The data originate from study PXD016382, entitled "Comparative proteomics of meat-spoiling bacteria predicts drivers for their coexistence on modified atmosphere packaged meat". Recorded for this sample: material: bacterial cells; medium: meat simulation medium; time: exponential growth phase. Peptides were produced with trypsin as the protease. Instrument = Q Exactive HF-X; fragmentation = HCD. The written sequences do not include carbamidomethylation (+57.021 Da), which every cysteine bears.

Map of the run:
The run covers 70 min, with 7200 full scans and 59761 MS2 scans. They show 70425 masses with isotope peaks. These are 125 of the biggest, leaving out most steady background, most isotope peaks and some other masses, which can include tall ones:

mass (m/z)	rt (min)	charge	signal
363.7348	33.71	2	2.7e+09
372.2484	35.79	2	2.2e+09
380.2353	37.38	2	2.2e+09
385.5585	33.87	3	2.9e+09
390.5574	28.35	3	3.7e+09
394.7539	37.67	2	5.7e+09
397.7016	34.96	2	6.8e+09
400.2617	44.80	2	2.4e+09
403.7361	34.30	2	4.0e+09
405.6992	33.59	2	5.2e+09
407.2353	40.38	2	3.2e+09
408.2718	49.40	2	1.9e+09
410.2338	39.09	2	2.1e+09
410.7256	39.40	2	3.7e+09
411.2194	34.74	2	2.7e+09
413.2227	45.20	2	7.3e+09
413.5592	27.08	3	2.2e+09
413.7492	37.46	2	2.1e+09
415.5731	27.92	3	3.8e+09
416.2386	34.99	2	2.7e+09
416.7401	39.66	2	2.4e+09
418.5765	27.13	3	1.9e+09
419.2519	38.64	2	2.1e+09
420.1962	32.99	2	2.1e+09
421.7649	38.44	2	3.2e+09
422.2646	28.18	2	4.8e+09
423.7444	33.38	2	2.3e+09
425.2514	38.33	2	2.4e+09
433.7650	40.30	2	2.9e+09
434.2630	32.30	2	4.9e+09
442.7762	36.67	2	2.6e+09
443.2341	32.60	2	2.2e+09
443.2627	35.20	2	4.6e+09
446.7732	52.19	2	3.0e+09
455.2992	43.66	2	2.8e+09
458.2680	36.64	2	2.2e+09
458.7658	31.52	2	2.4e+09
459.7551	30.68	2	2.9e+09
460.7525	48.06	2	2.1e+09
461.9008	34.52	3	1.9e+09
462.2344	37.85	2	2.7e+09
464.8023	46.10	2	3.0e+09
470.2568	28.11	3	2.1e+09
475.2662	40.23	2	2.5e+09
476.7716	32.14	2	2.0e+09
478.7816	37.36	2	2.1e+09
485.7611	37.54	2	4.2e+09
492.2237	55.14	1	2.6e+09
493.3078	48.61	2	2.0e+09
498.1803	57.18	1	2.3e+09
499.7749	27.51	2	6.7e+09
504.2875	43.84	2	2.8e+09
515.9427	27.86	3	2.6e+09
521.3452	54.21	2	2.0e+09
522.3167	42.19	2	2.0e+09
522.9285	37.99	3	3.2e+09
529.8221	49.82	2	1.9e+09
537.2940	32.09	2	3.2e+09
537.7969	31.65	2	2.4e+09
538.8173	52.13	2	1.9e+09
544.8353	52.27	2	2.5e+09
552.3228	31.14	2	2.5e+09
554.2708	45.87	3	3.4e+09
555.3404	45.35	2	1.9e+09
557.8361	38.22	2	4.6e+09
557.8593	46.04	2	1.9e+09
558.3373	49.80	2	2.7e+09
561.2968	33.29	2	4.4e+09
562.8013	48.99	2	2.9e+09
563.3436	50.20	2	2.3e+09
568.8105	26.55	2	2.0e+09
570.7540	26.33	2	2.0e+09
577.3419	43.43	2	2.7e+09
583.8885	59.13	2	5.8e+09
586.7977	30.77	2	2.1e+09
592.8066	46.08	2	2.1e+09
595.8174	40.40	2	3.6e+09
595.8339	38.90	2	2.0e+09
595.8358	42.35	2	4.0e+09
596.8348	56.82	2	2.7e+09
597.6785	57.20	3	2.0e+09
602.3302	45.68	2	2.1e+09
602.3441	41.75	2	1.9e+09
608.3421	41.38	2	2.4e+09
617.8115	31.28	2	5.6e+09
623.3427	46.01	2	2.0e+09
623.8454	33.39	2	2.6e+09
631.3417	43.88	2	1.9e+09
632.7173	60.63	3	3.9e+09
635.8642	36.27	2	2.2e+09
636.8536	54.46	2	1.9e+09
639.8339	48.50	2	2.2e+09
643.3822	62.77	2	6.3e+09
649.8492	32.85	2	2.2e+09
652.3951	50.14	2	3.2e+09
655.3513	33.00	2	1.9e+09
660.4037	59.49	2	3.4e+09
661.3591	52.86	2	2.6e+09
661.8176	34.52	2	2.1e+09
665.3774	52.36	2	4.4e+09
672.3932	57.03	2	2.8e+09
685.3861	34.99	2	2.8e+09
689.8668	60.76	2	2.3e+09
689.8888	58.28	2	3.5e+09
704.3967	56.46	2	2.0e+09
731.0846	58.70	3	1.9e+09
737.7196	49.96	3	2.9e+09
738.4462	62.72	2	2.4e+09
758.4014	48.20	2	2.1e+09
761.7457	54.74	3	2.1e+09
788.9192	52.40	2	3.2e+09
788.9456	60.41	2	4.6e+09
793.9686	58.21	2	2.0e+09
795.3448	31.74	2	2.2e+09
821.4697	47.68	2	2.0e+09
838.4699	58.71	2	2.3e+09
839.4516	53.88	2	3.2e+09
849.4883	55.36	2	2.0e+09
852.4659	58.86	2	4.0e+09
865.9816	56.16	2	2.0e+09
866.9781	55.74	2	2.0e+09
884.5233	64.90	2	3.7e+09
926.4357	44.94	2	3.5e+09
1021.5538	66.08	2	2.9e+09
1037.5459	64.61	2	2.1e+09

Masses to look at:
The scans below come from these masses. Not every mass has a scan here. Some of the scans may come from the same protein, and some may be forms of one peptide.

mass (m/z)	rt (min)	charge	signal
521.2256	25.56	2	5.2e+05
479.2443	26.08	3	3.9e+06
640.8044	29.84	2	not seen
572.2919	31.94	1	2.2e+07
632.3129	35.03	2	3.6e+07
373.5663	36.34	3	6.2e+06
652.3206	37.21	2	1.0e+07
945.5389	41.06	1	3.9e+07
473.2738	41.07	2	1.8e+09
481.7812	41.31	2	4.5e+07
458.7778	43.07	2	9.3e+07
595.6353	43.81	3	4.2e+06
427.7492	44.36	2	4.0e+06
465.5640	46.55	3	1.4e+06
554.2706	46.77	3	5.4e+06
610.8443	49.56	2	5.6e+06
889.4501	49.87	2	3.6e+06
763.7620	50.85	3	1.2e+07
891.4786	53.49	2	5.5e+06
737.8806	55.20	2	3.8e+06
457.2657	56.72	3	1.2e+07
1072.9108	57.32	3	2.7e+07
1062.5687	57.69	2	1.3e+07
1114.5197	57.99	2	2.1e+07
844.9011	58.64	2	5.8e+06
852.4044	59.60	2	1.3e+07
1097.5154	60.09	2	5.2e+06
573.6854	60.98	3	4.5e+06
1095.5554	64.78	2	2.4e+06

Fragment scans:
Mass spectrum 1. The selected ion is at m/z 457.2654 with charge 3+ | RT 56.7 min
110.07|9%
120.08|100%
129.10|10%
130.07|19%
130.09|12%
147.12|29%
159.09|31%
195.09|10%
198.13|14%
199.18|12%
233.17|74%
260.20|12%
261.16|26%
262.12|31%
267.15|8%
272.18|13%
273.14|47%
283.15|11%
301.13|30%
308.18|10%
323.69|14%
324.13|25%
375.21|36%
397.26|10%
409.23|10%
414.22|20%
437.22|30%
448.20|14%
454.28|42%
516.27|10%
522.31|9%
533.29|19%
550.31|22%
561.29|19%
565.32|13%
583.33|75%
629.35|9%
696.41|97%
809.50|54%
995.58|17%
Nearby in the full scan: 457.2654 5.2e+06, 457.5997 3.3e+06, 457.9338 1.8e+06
Top candidate: LFNWLLEGHIK
Posterior probability: 99%
Close rivals: nothing close
Annotated peaks: {"110.07": "imm(H)", "120.08": "imm(F)", "129.10": "y1-18", "130.09": "y1-17", "147.12": "y1", "159.09": "imm(W)", "195.09": "int GH", "233.17": "a2", "260.20": "y2", "261.16": "b2", "262.12": "int FN", "273.14": "int NW-28", "301.13": "int NW", "308.18": "int GHI", "324.13": "int EGH", "375.21": "b3", "397.26": "y3", "414.22": "int NWL", "437.22": "int LEGH", "448.20": "int FNW", "454.28": "y4", "533.29": "a4", "561.29": "b4", "565.32": "y5-18", "583.33": "y5", "696.41": "y6", "809.50": "y7", "995.58": "y8"}

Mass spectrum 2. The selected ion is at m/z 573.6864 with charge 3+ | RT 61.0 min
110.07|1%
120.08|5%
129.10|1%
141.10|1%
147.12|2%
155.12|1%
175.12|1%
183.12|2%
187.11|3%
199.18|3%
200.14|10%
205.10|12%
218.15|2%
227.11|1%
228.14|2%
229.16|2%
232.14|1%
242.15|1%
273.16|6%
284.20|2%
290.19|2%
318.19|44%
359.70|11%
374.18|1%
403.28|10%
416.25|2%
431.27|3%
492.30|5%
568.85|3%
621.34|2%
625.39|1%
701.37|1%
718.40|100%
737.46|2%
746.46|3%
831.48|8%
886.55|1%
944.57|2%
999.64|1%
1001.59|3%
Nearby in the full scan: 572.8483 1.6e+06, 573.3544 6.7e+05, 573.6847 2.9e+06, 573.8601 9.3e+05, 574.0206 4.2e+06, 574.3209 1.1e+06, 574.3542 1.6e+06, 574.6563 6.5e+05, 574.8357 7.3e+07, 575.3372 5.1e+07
Top candidate: NIELIHLQTALAALAK
Posterior probability: 90%
Close rivals: nothing close
Annotated peaks: {"110.07": "imm(H)", "129.10": "y1-18", "147.12": "y1", "200.14": "a2", "218.15": "y2", "228.14": "b2", "568.85": "y11(2+)", "625.39": "y12(2+)", "737.46": "y14-18(2+)", "746.46": "y14(2+)", "886.55": "y9", "999.64": "y10"}

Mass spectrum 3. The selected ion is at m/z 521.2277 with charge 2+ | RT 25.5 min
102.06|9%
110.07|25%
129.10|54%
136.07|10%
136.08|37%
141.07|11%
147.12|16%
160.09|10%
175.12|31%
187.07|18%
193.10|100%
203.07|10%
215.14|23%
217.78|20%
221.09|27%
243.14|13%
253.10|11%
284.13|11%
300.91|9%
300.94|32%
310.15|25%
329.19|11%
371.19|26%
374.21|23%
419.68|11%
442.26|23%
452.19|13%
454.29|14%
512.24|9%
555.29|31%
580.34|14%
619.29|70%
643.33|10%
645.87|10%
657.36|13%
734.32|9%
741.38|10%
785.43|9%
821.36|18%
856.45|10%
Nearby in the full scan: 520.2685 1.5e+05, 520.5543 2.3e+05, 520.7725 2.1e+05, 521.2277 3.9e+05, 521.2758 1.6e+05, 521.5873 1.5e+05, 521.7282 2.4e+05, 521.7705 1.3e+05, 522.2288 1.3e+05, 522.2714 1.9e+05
Top candidate: GYSDPEM[+15.9949]AR
Posterior probability: 98%
Close rivals: nothing close
Annotated peaks: {"102.06": "imm(E)", "136.08": "imm(Y)", "175.12": "y1", "193.10": "a2", "221.09": "b2", "310.15": "y5(2+)", "555.29": "y5-64", "619.29": "y5", "734.32": "y6", "821.36": "y7"}

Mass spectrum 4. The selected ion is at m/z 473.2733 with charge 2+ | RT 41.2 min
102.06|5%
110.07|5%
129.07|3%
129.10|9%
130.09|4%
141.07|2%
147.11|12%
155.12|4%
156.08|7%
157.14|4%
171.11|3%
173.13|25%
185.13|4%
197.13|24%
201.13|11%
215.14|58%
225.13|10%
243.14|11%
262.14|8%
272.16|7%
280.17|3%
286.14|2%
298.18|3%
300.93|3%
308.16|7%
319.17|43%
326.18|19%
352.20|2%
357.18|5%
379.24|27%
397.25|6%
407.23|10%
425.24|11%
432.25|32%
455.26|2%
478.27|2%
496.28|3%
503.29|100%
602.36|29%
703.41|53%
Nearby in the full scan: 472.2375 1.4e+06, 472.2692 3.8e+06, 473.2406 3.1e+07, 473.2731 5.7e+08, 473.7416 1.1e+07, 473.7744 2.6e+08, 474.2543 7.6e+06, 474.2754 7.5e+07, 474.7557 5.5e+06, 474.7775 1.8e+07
Top candidate: ELTVALGDK
Posterior probability: 99%
Close rivals: nothing close
Annotated peaks: {"102.06": "a1", "129.10": "y1-18", "130.09": "y1-17", "147.11": "y1", "157.14": "int AL-28", "171.11": "int VA", "173.13": "int TV-28", "185.13": "int AL", "201.13": "int TV", "215.14": "a2", "225.13": "b2-18", "243.14": "b2", "262.14": "y2", "272.16": "int TVA", "286.14": "int LGD", "319.17": "y3", "326.18": "b3-18", "352.20": "y7(2+)", "357.18": "int ALGD", "425.24": "b4-18", "432.25": "y4", "496.28": "b5-18", "503.29": "y5", "602.36": "y6", "703.41": "y7"}

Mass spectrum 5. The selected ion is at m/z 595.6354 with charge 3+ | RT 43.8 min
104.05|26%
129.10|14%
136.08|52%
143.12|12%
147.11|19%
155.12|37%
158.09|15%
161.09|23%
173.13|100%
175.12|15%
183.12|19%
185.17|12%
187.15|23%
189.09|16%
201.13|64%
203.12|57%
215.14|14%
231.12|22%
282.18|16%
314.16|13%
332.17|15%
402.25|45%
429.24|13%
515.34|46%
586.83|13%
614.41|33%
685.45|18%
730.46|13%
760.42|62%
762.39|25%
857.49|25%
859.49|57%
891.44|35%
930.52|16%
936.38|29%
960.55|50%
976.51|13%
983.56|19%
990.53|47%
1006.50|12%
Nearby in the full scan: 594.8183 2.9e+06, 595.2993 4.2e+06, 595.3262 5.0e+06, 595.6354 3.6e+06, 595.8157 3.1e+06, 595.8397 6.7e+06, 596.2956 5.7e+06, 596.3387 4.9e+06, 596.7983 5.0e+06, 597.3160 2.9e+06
Top candidate: YREEDENYAVIGLGR at M+1
Posterior probability: 90%
Close rivals: nothing close
Annotated peaks: {"136.08": "imm(Y)", "158.09": "y1-17", "175.12": "y1", "402.25": "y4", "515.34": "y5", "614.41": "y6", "685.45": "y7", "936.38": "b7"}

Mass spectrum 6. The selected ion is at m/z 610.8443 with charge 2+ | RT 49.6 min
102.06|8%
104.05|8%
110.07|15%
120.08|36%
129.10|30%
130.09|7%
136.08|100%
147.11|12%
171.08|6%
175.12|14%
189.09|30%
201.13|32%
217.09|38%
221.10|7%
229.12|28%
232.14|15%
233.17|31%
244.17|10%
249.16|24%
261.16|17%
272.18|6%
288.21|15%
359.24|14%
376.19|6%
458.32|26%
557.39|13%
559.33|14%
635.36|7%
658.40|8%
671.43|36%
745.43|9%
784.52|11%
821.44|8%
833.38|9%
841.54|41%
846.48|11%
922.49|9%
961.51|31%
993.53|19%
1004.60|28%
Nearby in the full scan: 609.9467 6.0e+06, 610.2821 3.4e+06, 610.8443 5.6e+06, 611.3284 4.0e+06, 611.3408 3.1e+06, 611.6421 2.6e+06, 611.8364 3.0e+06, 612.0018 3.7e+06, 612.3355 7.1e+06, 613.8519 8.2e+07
Top candidate: SEYGLNVVAIR
Posterior probability: 99%
Close rivals: nothing close
Annotated peaks: {"102.06": "imm(E)", "136.08": "imm(Y)", "175.12": "y1", "189.09": "a2", "217.09": "b2", "221.10": "int YG", "288.21": "y2", "359.24": "y3", "458.32": "y4", "557.39": "y5", "671.43": "y6", "784.52": "y7", "841.54": "y8", "1004.60": "y9"}
Apparently also in the isolation window: VEATWNFINK (2+, m/z 611.32): y1 147.11, b2 229.12, y2 261.16, y5 635.36, y6 821.44, y7 922.49, y8 993.53

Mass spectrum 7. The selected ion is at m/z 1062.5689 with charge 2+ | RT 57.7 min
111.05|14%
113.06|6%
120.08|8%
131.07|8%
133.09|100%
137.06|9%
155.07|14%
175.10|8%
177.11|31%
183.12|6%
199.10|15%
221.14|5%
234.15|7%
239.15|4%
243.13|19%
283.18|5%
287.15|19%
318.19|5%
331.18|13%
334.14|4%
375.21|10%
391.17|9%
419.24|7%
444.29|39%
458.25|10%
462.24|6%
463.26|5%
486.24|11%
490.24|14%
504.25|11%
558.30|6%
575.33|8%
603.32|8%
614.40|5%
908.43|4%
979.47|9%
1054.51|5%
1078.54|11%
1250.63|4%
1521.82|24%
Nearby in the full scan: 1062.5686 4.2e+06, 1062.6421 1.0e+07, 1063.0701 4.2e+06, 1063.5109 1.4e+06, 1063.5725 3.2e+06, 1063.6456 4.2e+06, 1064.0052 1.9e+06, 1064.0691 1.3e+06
Top candidate: IGFADVPYANAEYVAVPISK
Posterior probability: 90%
Close rivals: nothing close
Annotated peaks: {"120.08": "imm(F)", "234.15": "y2", "318.19": "b3", "334.14": "int FAD", "391.17": "int GFAD", "444.29": "y4", "486.24": "b5-18", "504.25": "b5", "575.33": "a6", "603.32": "b6", "614.40": "y6", "1521.82": "y14"}

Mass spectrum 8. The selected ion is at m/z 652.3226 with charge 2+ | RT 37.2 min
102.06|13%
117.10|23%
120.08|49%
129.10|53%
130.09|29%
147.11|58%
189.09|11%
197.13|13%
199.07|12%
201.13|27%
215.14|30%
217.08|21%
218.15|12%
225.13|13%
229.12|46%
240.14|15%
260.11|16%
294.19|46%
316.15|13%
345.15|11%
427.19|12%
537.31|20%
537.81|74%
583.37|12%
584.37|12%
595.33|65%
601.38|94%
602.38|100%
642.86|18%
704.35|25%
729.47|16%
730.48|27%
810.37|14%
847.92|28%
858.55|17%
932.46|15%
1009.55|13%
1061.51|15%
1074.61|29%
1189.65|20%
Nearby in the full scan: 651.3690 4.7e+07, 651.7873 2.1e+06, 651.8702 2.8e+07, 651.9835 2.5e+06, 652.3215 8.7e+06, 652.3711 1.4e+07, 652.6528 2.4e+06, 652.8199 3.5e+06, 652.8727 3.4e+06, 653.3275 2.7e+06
Top candidate: ELEDLAEYHGK
Posterior probability: 45%
Close rivals: something else (confidence 55%)
Annotated peaks: {"102.06": "a1", "130.09": "y1-17", "147.11": "y1", "215.14": "a2", "225.13": "b2-18", "704.35": "y6", "932.46": "y8", "1061.51": "y9"}

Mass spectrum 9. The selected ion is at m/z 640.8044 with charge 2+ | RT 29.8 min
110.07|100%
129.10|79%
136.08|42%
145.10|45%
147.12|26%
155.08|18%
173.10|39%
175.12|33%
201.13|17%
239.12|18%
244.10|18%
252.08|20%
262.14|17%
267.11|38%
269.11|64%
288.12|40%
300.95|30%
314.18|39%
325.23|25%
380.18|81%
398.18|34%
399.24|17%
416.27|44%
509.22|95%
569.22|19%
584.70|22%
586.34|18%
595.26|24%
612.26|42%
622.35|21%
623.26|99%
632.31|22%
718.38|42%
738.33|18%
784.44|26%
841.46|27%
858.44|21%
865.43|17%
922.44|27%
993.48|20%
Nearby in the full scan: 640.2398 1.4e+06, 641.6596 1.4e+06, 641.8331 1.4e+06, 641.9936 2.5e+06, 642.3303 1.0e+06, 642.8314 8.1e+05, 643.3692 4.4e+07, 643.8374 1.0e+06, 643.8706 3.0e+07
Top candidate: TADAGM[+15.9949]N[+0.9840]SEVIR
Posterior probability: 65%
Close rivals: something else (confidence 35%)
Annotated peaks: {"145.10": "a2", "155.08": "b2-18", "173.10": "b2", "175.12": "y1", "288.12": "b3", "586.34": "y5-17", "718.38": "y6", "858.44": "y8-64", "865.43": "y7", "922.44": "y8", "993.48": "y9"}

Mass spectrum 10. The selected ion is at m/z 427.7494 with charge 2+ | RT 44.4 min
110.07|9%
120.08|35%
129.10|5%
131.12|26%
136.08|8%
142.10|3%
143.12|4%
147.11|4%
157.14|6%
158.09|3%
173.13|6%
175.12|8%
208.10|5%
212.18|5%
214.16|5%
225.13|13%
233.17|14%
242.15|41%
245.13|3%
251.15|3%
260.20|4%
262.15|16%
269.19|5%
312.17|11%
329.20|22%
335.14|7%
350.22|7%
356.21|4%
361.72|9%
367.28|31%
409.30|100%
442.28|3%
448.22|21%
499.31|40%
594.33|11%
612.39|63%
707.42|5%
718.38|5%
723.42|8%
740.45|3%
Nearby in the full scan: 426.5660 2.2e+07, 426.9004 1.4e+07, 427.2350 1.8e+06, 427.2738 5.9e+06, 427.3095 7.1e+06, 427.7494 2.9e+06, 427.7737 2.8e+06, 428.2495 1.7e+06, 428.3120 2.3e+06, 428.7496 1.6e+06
Top candidate: FLNGYIK
Posterior probability: 90%
Close rivals: nothing close
Annotated peaks: {"120.08": "imm(F)", "136.08": "imm(Y)", "147.11": "y1", "233.17": "a2", "260.20": "y2", "594.33": "y5", "707.42": "y6"}

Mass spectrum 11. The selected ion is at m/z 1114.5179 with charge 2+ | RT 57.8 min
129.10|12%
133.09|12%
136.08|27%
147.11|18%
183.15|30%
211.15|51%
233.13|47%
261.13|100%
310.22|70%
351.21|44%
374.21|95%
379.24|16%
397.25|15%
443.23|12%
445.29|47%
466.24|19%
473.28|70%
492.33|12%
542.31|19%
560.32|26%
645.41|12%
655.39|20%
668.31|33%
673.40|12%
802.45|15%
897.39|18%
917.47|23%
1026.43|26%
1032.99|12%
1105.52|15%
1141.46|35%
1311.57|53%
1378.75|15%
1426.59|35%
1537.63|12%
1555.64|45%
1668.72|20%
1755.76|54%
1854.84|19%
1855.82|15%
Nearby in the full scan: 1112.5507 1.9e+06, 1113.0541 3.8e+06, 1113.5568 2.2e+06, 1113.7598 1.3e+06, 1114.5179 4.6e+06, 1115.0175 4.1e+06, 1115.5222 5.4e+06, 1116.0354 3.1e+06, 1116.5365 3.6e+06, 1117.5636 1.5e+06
Top candidate: YPIVSIEDGLDENDW[+15.9949]DGFK
Posterior probability: 90%
Close rivals: nothing close
Annotated peaks: {"129.10": "y1-18", "136.08": "imm(Y)", "147.11": "y1", "183.15": "int PI-28", "211.15": "int PI", "233.13": "a2", "261.13": "b2", "310.22": "int PIV", "351.21": "y3", "374.21": "b3", "397.25": "int PIVS", "445.29": "a4", "466.24": "y4", "473.28": "b4", "542.31": "b5-18", "560.32": "b5", "645.41": "a6", "655.39": "b6-18", "668.31": "y5", "673.40": "b6", "802.45": "b7", "897.39": "y7", "917.47": "b8", "1026.43": "y8", "1032.99": "y18(2+)", "1105.52": "prec-18(2+)", "1141.46": "y9", "1311.57": "y11", "1426.59": "y12", "1537.63": "y13-18", "1555.64": "y13", "1668.72": "y14", "1755.76": "y15", "1854.84": "y16"}

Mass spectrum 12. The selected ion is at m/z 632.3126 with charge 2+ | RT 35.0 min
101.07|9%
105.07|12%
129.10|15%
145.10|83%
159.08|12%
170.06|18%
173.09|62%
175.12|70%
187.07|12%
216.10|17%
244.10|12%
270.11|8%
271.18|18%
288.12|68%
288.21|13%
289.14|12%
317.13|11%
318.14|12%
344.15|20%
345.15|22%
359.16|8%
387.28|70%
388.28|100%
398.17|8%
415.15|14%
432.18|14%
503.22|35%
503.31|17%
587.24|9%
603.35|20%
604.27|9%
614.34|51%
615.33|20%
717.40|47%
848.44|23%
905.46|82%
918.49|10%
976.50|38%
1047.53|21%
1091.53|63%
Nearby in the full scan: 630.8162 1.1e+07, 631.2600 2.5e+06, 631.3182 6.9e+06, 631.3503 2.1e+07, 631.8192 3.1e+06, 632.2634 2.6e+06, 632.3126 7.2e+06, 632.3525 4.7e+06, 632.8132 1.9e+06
Top candidate: TADAGMNSEVIR
Posterior probability: 99%
Close rivals: nothing close
Annotated peaks: {"145.10": "a2", "159.08": "int AD-28", "173.09": "b2", "175.12": "y1", "187.07": "int AD", "244.10": "int DAG", "270.11": "b3-18", "271.18": "y2-17", "288.12": "b3", "288.21": "y2", "359.16": "b4", "387.28": "y3", "398.17": "b5-18", "603.35": "y5", "717.40": "y6", "848.44": "y7", "905.46": "y8", "976.50": "y9", "1091.53": "y10"}

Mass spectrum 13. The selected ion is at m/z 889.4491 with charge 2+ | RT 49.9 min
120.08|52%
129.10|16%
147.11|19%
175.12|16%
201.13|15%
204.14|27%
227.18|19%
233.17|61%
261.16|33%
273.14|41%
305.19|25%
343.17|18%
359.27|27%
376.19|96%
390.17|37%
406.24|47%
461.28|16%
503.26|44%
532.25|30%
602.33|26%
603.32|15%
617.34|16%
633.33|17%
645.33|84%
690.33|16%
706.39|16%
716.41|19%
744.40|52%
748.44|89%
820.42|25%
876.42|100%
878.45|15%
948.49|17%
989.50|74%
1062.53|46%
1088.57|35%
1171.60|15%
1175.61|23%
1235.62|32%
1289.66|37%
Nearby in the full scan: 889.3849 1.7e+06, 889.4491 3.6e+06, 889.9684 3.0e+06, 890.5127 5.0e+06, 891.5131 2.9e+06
Top candidate: VNDTLM[+15.9949]VIGADTDIER
Posterior probability: 90%
Close rivals: nothing close
Annotated peaks: {"175.12": "y1", "633.33": "y5", "690.33": "b6", "876.42": "y8", "989.50": "y9", "1088.57": "y10", "1171.60": "y11-64", "1235.62": "y11"}
Apparently also in the isolation window: FIDINLNQNSNVTTGK (2+, m/z 889.47): y1 147.11, y2 204.14, b2 261.16, y3 305.19, b3 376.19, y4 406.24, b5 603.32, y7 706.39, b6 716.41, y8 820.42, y9 948.49, y10 1062.53, y11 1175.61, y12 1289.66

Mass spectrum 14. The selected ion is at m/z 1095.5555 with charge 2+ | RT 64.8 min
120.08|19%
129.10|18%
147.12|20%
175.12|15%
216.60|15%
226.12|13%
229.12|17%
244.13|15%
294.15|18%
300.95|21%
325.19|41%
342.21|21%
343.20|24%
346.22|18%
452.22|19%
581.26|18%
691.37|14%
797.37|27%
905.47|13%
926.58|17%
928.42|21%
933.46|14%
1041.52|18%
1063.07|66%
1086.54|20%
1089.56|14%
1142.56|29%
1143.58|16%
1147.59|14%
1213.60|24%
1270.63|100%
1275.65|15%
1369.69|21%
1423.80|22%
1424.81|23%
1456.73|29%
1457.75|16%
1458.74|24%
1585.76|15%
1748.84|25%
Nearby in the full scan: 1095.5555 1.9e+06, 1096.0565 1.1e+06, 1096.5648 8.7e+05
Top candidate: GVSVVYESVGATLMSSFEATR
Posterior probability: 99%
Close rivals: nothing close
Annotated peaks: {"120.08": "imm(F)", "129.10": "a2", "175.12": "y1", "226.12": "b3-18", "244.13": "b3", "325.19": "b4-18", "343.20": "b4", "797.37": "y7", "928.42": "y8", "1041.52": "y9", "1086.54": "prec-18(2+)", "1142.56": "y10", "1213.60": "y11", "1270.63": "y12", "1369.69": "y13", "1456.73": "y14", "1585.76": "y15", "1748.84": "y16"}

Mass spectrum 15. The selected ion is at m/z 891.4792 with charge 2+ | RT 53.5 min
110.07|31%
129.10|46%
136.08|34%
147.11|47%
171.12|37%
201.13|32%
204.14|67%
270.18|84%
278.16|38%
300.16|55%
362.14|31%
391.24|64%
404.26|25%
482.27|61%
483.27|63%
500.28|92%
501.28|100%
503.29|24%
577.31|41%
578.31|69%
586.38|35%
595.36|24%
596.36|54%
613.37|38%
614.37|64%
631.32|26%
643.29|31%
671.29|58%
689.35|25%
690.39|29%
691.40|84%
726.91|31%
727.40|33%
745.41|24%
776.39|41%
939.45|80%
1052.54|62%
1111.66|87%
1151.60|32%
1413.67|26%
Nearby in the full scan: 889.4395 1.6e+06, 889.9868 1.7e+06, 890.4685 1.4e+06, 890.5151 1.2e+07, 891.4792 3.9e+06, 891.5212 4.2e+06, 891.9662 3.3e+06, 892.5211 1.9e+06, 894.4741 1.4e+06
Top candidate: DVDGFHPINVGNLSIGK
Posterior probability: 90%
Close rivals: nothing close
Annotated peaks: {"110.07": "imm(H)", "129.10": "y1-18", "147.11": "y1", "204.14": "y2", "404.26": "y4", "613.37": "y6-18", "643.29": "a6", "671.29": "b6", "726.91": "y14(2+)", "1111.66": "y11"}
Apparently also in the isolation window: GLVVDM[+15.9949]VIYSGEGADIK (2+, m/z 891.47): b2 171.12, b3 270.18, y5 503.29, b6 631.32, y8 776.39, y9 939.45, y10 1052.54, y13 1413.67

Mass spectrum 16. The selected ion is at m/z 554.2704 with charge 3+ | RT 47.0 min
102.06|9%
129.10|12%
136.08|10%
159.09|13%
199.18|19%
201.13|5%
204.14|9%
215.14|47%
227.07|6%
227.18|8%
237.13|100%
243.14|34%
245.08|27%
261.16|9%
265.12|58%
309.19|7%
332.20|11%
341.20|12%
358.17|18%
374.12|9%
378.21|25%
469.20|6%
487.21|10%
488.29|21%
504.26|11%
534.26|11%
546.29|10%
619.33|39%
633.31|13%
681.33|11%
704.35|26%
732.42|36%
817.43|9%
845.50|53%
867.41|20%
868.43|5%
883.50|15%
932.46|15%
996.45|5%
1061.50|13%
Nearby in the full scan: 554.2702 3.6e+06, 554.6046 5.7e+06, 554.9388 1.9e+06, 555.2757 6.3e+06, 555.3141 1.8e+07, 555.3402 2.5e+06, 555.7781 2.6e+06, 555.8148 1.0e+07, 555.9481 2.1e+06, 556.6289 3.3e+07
Top candidate: IEDELEDLAEYHGK
Posterior probability: 99%
Close rivals: nothing close
Annotated peaks: {"102.06": "imm(E)", "129.10": "y1-18", "136.08": "imm(Y)", "204.14": "y2", "215.14": "a2", "243.14": "b2", "341.20": "y3", "358.17": "b3", "374.12": "int EDE", "469.20": "b4-18", "487.21": "b4", "504.26": "y4", "633.31": "y5", "704.35": "y6", "817.43": "y7", "932.46": "y8", "1061.50": "y9"}

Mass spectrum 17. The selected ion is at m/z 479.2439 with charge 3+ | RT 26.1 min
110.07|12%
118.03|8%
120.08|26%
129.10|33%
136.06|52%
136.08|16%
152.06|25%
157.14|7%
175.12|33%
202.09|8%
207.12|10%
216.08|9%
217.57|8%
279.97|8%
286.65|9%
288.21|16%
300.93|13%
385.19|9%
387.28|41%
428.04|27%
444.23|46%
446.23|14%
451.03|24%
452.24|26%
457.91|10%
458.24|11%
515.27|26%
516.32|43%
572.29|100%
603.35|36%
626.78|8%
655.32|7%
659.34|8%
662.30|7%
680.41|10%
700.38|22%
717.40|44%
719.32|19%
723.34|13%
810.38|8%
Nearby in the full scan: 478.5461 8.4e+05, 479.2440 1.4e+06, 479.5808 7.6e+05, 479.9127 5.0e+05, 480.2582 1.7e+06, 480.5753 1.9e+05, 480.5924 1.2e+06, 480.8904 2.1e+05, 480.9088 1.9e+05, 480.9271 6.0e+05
Compared with scan 12, the neutral mass is about 172.10 Da heavier. The peaks in common include scan 12's y1, y2, y3, y5 and y6.
Top candidate: RTADAGM[+15.9949]NSEVIR
Posterior probability: 99%
Close rivals: nothing close
Annotated peaks: {"175.12": "y1", "202.09": "int NS", "286.65": "b6(2+)", "288.21": "y2", "387.28": "y3", "444.23": "b4", "457.91": "prec-64(3+)", "458.24": "prec-64(3+) 13C", "515.27": "b5", "516.32": "y4", "572.29": "b6", "603.35": "y5", "700.38": "y6-17", "717.40": "y6", "719.32": "b7"}

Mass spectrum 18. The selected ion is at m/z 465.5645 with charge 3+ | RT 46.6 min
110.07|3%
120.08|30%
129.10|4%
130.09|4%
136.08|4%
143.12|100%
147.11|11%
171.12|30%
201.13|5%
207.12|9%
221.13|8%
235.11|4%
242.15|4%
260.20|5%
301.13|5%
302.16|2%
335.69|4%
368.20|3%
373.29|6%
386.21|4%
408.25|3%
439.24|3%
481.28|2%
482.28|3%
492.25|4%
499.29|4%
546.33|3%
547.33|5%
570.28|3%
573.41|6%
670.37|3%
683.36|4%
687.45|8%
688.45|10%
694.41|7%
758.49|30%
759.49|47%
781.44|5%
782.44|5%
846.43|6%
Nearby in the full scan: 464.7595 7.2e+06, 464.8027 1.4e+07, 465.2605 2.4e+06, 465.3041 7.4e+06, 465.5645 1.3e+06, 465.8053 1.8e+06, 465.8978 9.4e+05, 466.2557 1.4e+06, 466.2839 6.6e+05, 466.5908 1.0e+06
Top candidate: TFYHYLMTYR
Posterior probability: 99%
Close rivals: nothing close
Annotated peaks: {"110.07": "imm(H)", "120.08": "imm(F)", "136.08": "imm(Y)", "221.13": "a2", "439.24": "y3", "492.25": "y7(2+)", "570.28": "y4", "683.36": "y5", "846.43": "y6"}

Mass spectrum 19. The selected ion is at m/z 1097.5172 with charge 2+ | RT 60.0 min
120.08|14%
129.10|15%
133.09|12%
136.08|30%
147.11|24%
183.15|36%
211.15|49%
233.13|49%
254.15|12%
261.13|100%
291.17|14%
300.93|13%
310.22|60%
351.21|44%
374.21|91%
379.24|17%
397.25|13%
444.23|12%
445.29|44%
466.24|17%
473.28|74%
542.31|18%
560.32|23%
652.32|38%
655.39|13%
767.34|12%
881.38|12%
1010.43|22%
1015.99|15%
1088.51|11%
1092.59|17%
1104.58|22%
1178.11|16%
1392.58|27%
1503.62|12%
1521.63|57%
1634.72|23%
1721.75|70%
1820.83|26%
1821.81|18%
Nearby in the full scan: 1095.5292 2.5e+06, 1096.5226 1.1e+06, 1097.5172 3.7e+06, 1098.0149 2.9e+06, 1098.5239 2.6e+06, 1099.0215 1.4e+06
Top candidate: YPIVSIED[-18.0106]GLDENDWDGFK
Posterior probability: 45%
Close rivals: YPIVSIEDGLD[-18.0106]ENDWDGFK (confidence 40%); something else (confidence 15%)
The doubt is over which residue is modified.
Annotated peaks, assuming the first: {"120.08": "imm(F)", "129.10": "y1-18", "136.08": "imm(Y)", "147.11": "y1", "183.15": "int PI-28", "211.15": "int PI", "233.13": "a2", "261.13": "b2", "310.22": "int PIV", "351.21": "y3", "374.21": "b3", "397.25": "int PIVS", "445.29": "a4", "466.24": "y4", "473.28": "b4", "542.31": "b5-18", "560.32": "b5", "652.32": "y5", "655.39": "b6-18", "767.34": "y6", "881.38": "y7", "1010.43": "y8", "1015.99": "y18(2+)", "1088.51": "prec-18(2+)", "1392.58": "y12", "1503.62": "y13-18", "1521.63": "y13", "1634.72": "y14", "1721.75": "y15", "1820.83": "y16"}

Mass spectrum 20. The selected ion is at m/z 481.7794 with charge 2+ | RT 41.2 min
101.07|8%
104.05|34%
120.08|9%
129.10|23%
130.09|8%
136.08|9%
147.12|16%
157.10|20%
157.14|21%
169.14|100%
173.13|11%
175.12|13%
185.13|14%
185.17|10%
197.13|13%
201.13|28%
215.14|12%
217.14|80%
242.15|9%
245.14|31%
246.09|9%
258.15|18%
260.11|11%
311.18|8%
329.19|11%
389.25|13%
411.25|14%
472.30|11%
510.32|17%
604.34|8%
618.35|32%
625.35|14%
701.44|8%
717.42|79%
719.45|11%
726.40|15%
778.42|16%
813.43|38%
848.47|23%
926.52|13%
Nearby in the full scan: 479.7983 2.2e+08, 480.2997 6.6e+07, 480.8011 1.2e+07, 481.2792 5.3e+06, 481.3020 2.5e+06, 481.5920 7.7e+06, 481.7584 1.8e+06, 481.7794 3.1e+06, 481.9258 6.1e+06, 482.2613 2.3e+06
Top candidate: LMVTQLEK at M+1
Posterior probability: 90%
Close rivals: nothing close
Annotated peaks: {"101.07": "imm(Q)", "104.05": "imm(M)", "129.10": "y1-18", "130.09": "y1-17", "147.12": "y1", "217.14": "a2", "245.14": "b2", "258.15": "y2-18", "311.18": "int VTQ-18", "329.19": "int VTQ", "389.25": "y3", "618.35": "y5", "717.42": "y6", "848.47": "y7"}
Apparently also in the isolation window: VGTMGALSTDVHVR (3+, m/z 481.59): b2 157.10, y1 175.12, y3 411.25, y4 510.32, y5 625.35, y6 726.40, y7 813.43, y8 926.52

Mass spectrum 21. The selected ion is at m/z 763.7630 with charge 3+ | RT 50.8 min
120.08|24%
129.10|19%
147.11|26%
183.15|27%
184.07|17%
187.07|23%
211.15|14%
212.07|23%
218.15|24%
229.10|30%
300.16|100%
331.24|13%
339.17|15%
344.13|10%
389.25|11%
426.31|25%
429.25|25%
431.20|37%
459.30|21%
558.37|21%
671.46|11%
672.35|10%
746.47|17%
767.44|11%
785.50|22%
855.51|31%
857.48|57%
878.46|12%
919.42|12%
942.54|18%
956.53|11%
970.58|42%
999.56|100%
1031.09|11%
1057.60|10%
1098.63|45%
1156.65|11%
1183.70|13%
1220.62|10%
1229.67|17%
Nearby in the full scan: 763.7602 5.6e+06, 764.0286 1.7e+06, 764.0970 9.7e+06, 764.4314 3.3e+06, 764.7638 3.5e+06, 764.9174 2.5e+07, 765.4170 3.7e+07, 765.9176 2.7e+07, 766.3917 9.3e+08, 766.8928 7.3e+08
Top candidate: NNDTVLVHAAAGGVGQNLVQIAK
Posterior probability: 99%
Close rivals: nothing close
Annotated peaks: {"129.10": "y1-18", "147.11": "y1", "212.07": "b2-17", "218.15": "y2", "229.10": "b2", "331.24": "y3", "344.13": "b3", "459.30": "y4", "558.37": "y5", "671.46": "y6", "767.44": "y16(2+)", "785.50": "y7", "970.58": "y9", "1031.09": "y21(2+)", "1183.70": "y12", "1220.62": "b13"}

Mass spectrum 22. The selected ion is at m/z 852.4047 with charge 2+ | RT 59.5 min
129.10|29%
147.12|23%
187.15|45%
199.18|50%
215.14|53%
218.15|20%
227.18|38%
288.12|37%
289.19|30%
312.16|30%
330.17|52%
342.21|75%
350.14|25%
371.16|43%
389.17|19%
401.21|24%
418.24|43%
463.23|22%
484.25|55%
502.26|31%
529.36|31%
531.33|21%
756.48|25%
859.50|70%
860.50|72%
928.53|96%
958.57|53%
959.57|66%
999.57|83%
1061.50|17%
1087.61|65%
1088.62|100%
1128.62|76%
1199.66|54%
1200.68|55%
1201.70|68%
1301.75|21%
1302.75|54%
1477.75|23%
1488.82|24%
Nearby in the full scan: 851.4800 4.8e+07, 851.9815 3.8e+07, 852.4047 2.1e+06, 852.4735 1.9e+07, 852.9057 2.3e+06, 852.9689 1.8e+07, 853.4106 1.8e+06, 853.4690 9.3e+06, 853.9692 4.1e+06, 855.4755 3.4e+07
Top candidate: not identified

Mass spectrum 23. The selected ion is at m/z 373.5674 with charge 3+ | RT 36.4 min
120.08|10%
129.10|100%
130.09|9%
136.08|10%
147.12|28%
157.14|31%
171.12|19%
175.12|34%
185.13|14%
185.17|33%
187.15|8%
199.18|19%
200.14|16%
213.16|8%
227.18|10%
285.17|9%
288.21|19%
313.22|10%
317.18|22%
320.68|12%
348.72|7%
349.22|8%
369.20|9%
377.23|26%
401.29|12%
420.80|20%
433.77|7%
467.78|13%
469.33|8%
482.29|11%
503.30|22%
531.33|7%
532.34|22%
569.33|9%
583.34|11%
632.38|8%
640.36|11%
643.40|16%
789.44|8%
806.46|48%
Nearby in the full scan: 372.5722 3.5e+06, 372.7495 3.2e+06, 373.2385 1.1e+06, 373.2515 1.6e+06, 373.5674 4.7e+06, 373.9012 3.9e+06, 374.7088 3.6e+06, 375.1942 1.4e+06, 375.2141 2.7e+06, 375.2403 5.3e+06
Top candidate: IAKYNQLLR
Posterior probability: 99%
Close rivals: nothing close
Annotated peaks: {"136.08": "imm(Y)", "157.14": "a2", "175.12": "y1", "185.13": "b2", "288.21": "y2", "401.29": "y3", "467.78": "y7(2+)", "503.30": "y8(2+)", "643.40": "y5", "789.44": "y6-17", "806.46": "y6"}

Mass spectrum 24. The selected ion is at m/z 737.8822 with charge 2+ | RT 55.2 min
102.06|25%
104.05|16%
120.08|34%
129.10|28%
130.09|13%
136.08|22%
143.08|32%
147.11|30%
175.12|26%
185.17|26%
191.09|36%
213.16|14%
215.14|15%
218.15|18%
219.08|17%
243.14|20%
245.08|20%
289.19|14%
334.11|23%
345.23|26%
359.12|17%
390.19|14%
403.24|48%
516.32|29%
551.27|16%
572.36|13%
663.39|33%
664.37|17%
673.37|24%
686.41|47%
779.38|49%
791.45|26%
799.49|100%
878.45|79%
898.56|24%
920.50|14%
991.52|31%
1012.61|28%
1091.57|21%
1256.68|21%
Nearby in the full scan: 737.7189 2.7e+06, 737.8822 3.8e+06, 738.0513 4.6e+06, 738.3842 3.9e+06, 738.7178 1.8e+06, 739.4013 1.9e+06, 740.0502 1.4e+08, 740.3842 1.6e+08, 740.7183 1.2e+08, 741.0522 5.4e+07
Top candidate: SMDENVLNNLGIR
Posterior probability: 99%
Close rivals: nothing close
Annotated peaks: {"102.06": "imm(E)", "104.05": "imm(M)", "175.12": "y1", "191.09": "a2", "219.08": "b2", "334.11": "b3", "345.23": "y3", "359.12": "int DEN", "572.36": "y5", "686.41": "y6", "799.49": "y7", "898.56": "y8", "1012.61": "y9", "1256.68": "y11"}

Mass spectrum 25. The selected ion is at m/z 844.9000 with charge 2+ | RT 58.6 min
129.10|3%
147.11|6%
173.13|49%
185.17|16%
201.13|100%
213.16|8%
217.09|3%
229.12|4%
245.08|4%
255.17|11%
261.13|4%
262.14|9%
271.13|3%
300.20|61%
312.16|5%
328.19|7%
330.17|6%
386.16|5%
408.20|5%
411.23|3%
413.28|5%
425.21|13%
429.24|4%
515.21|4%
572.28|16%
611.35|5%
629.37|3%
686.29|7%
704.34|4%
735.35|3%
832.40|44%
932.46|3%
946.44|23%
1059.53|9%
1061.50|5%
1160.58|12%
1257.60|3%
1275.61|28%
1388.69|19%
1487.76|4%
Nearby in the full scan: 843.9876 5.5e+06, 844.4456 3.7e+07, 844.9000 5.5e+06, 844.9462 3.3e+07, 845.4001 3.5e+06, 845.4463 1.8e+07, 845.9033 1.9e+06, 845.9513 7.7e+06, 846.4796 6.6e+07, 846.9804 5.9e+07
Top candidate: [+27.9949]-IEDELEDLAEYHGK
Posterior probability: 40%
Close rivals: something else (confidence 60%)
Annotated peaks: {"129.10": "y1-18", "147.11": "y1", "271.13": "b2", "386.16": "b3", "515.21": "b4", "932.46": "y8", "1061.50": "y9"}

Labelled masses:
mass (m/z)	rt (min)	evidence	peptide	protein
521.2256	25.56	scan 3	GYSDPEM[+15.9949]AR	DNA polymerase III subunit delta (A0A1D2KIY1)
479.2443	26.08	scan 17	RTADAGM[+15.9949]NSEVIR	folD
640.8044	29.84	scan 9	TADAGM[+15.9949]N[+0.9840]SEVIR (uncertain)	folD, if the peptide is right
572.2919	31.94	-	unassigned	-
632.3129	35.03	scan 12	TADAGMNSEVIR	folD
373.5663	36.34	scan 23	IAKYNQLLR	eno
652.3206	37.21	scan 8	ELEDLAEYHGK (only a guess)	eno, if the peptide is right
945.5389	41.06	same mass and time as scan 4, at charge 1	ELTVALGDK	eno
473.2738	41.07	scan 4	ELTVALGDK	eno
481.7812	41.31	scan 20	LMVTQLEK at M+1	ATP-dependent Clp protease ATP-binding subunit (A0A1D2KCM1)
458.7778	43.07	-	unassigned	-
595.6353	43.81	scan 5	YREEDENYAVIGLGR at M+1	ktrC
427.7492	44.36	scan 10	FLNGYIK	rsbU
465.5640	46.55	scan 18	TFYHYLMTYR	UPF0346 protein BTBSAS_140029 (A0A1D2KRY6)
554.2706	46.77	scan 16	IEDELEDLAEYHGK	eno
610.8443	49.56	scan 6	SEYGLNVVAIR	ktrC
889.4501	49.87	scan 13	VNDTLM[+15.9949]VIGADTDIER	ktrC
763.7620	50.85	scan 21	NNDTVLVHAAAGGVGQNLVQIAK	Quinone oxidoreductase (A0A1D2L2M9)
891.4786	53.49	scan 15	DVDGFHPINVGNLSIGK	folD
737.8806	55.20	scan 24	SMDENVLNNLGIR	ktrC
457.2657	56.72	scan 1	LFNWLLEGHIK	Quinone oxidoreductase (A0A1D2L2M9)
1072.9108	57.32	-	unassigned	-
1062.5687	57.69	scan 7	IGFADVPYANAEYVAVPISK	Quinone oxidoreductase (A0A1D2L2M9)
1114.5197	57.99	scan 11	YPIVSIEDGLDENDW[+15.9949]DGFK	eno
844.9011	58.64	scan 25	[+27.9949]-IEDELEDLAEYHGK (only a guess)	eno, if the peptide is right
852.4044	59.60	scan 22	unassigned	-
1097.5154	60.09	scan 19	YPIVSIED[-18.0106]GLDENDWDGFK (site uncertain)	eno
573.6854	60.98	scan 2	NIELIHLQTALAALAK	DNA polymerase III subunit delta (A0A1D2KIY1)
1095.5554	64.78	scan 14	GVSVVYESVGATLMSSFEATR	Quinone oxidoreductase (A0A1D2L2M9)

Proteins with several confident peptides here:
- Scans 1, 7, 14 and 21: 4 peptides of Quinone oxidoreductase (BTBSAS_160049, A0A1D2L2M9). These scans cover residues 86-105, 140-162, 208-228 and 280-290 of its 322 residues.
- Scans 2 and 3: 2 peptides of DNA polymerase III subunit delta (BTBSAS_110020, A0A1D2KIY1). These scans cover residues 268-276 and 294-309 of its 334 residues.
- Scans 4, 11, 16, 19 and 23: 4 peptides of Enolase (eno, A0A1D2K5L8). These scans cover residues 282-309 and 401-423 of its 431 residues. Scans 8 and 25 may belong here too.
- Scans 5, 6, 13 and 24: 4 peptides of Potassium uptake protein (ktrC, A0A1D2LBG0). These scans cover residues 4-18, 59-71, 177-187 and 204-219 of its 225 residues.
- Scans 12, 15 and 17: 3 peptides of Bifunctional protein FolD (folD, A0A1D2L758). These scans cover residues 56-68 and 118-134 of its 283 residues. Scan 9 may belong here too.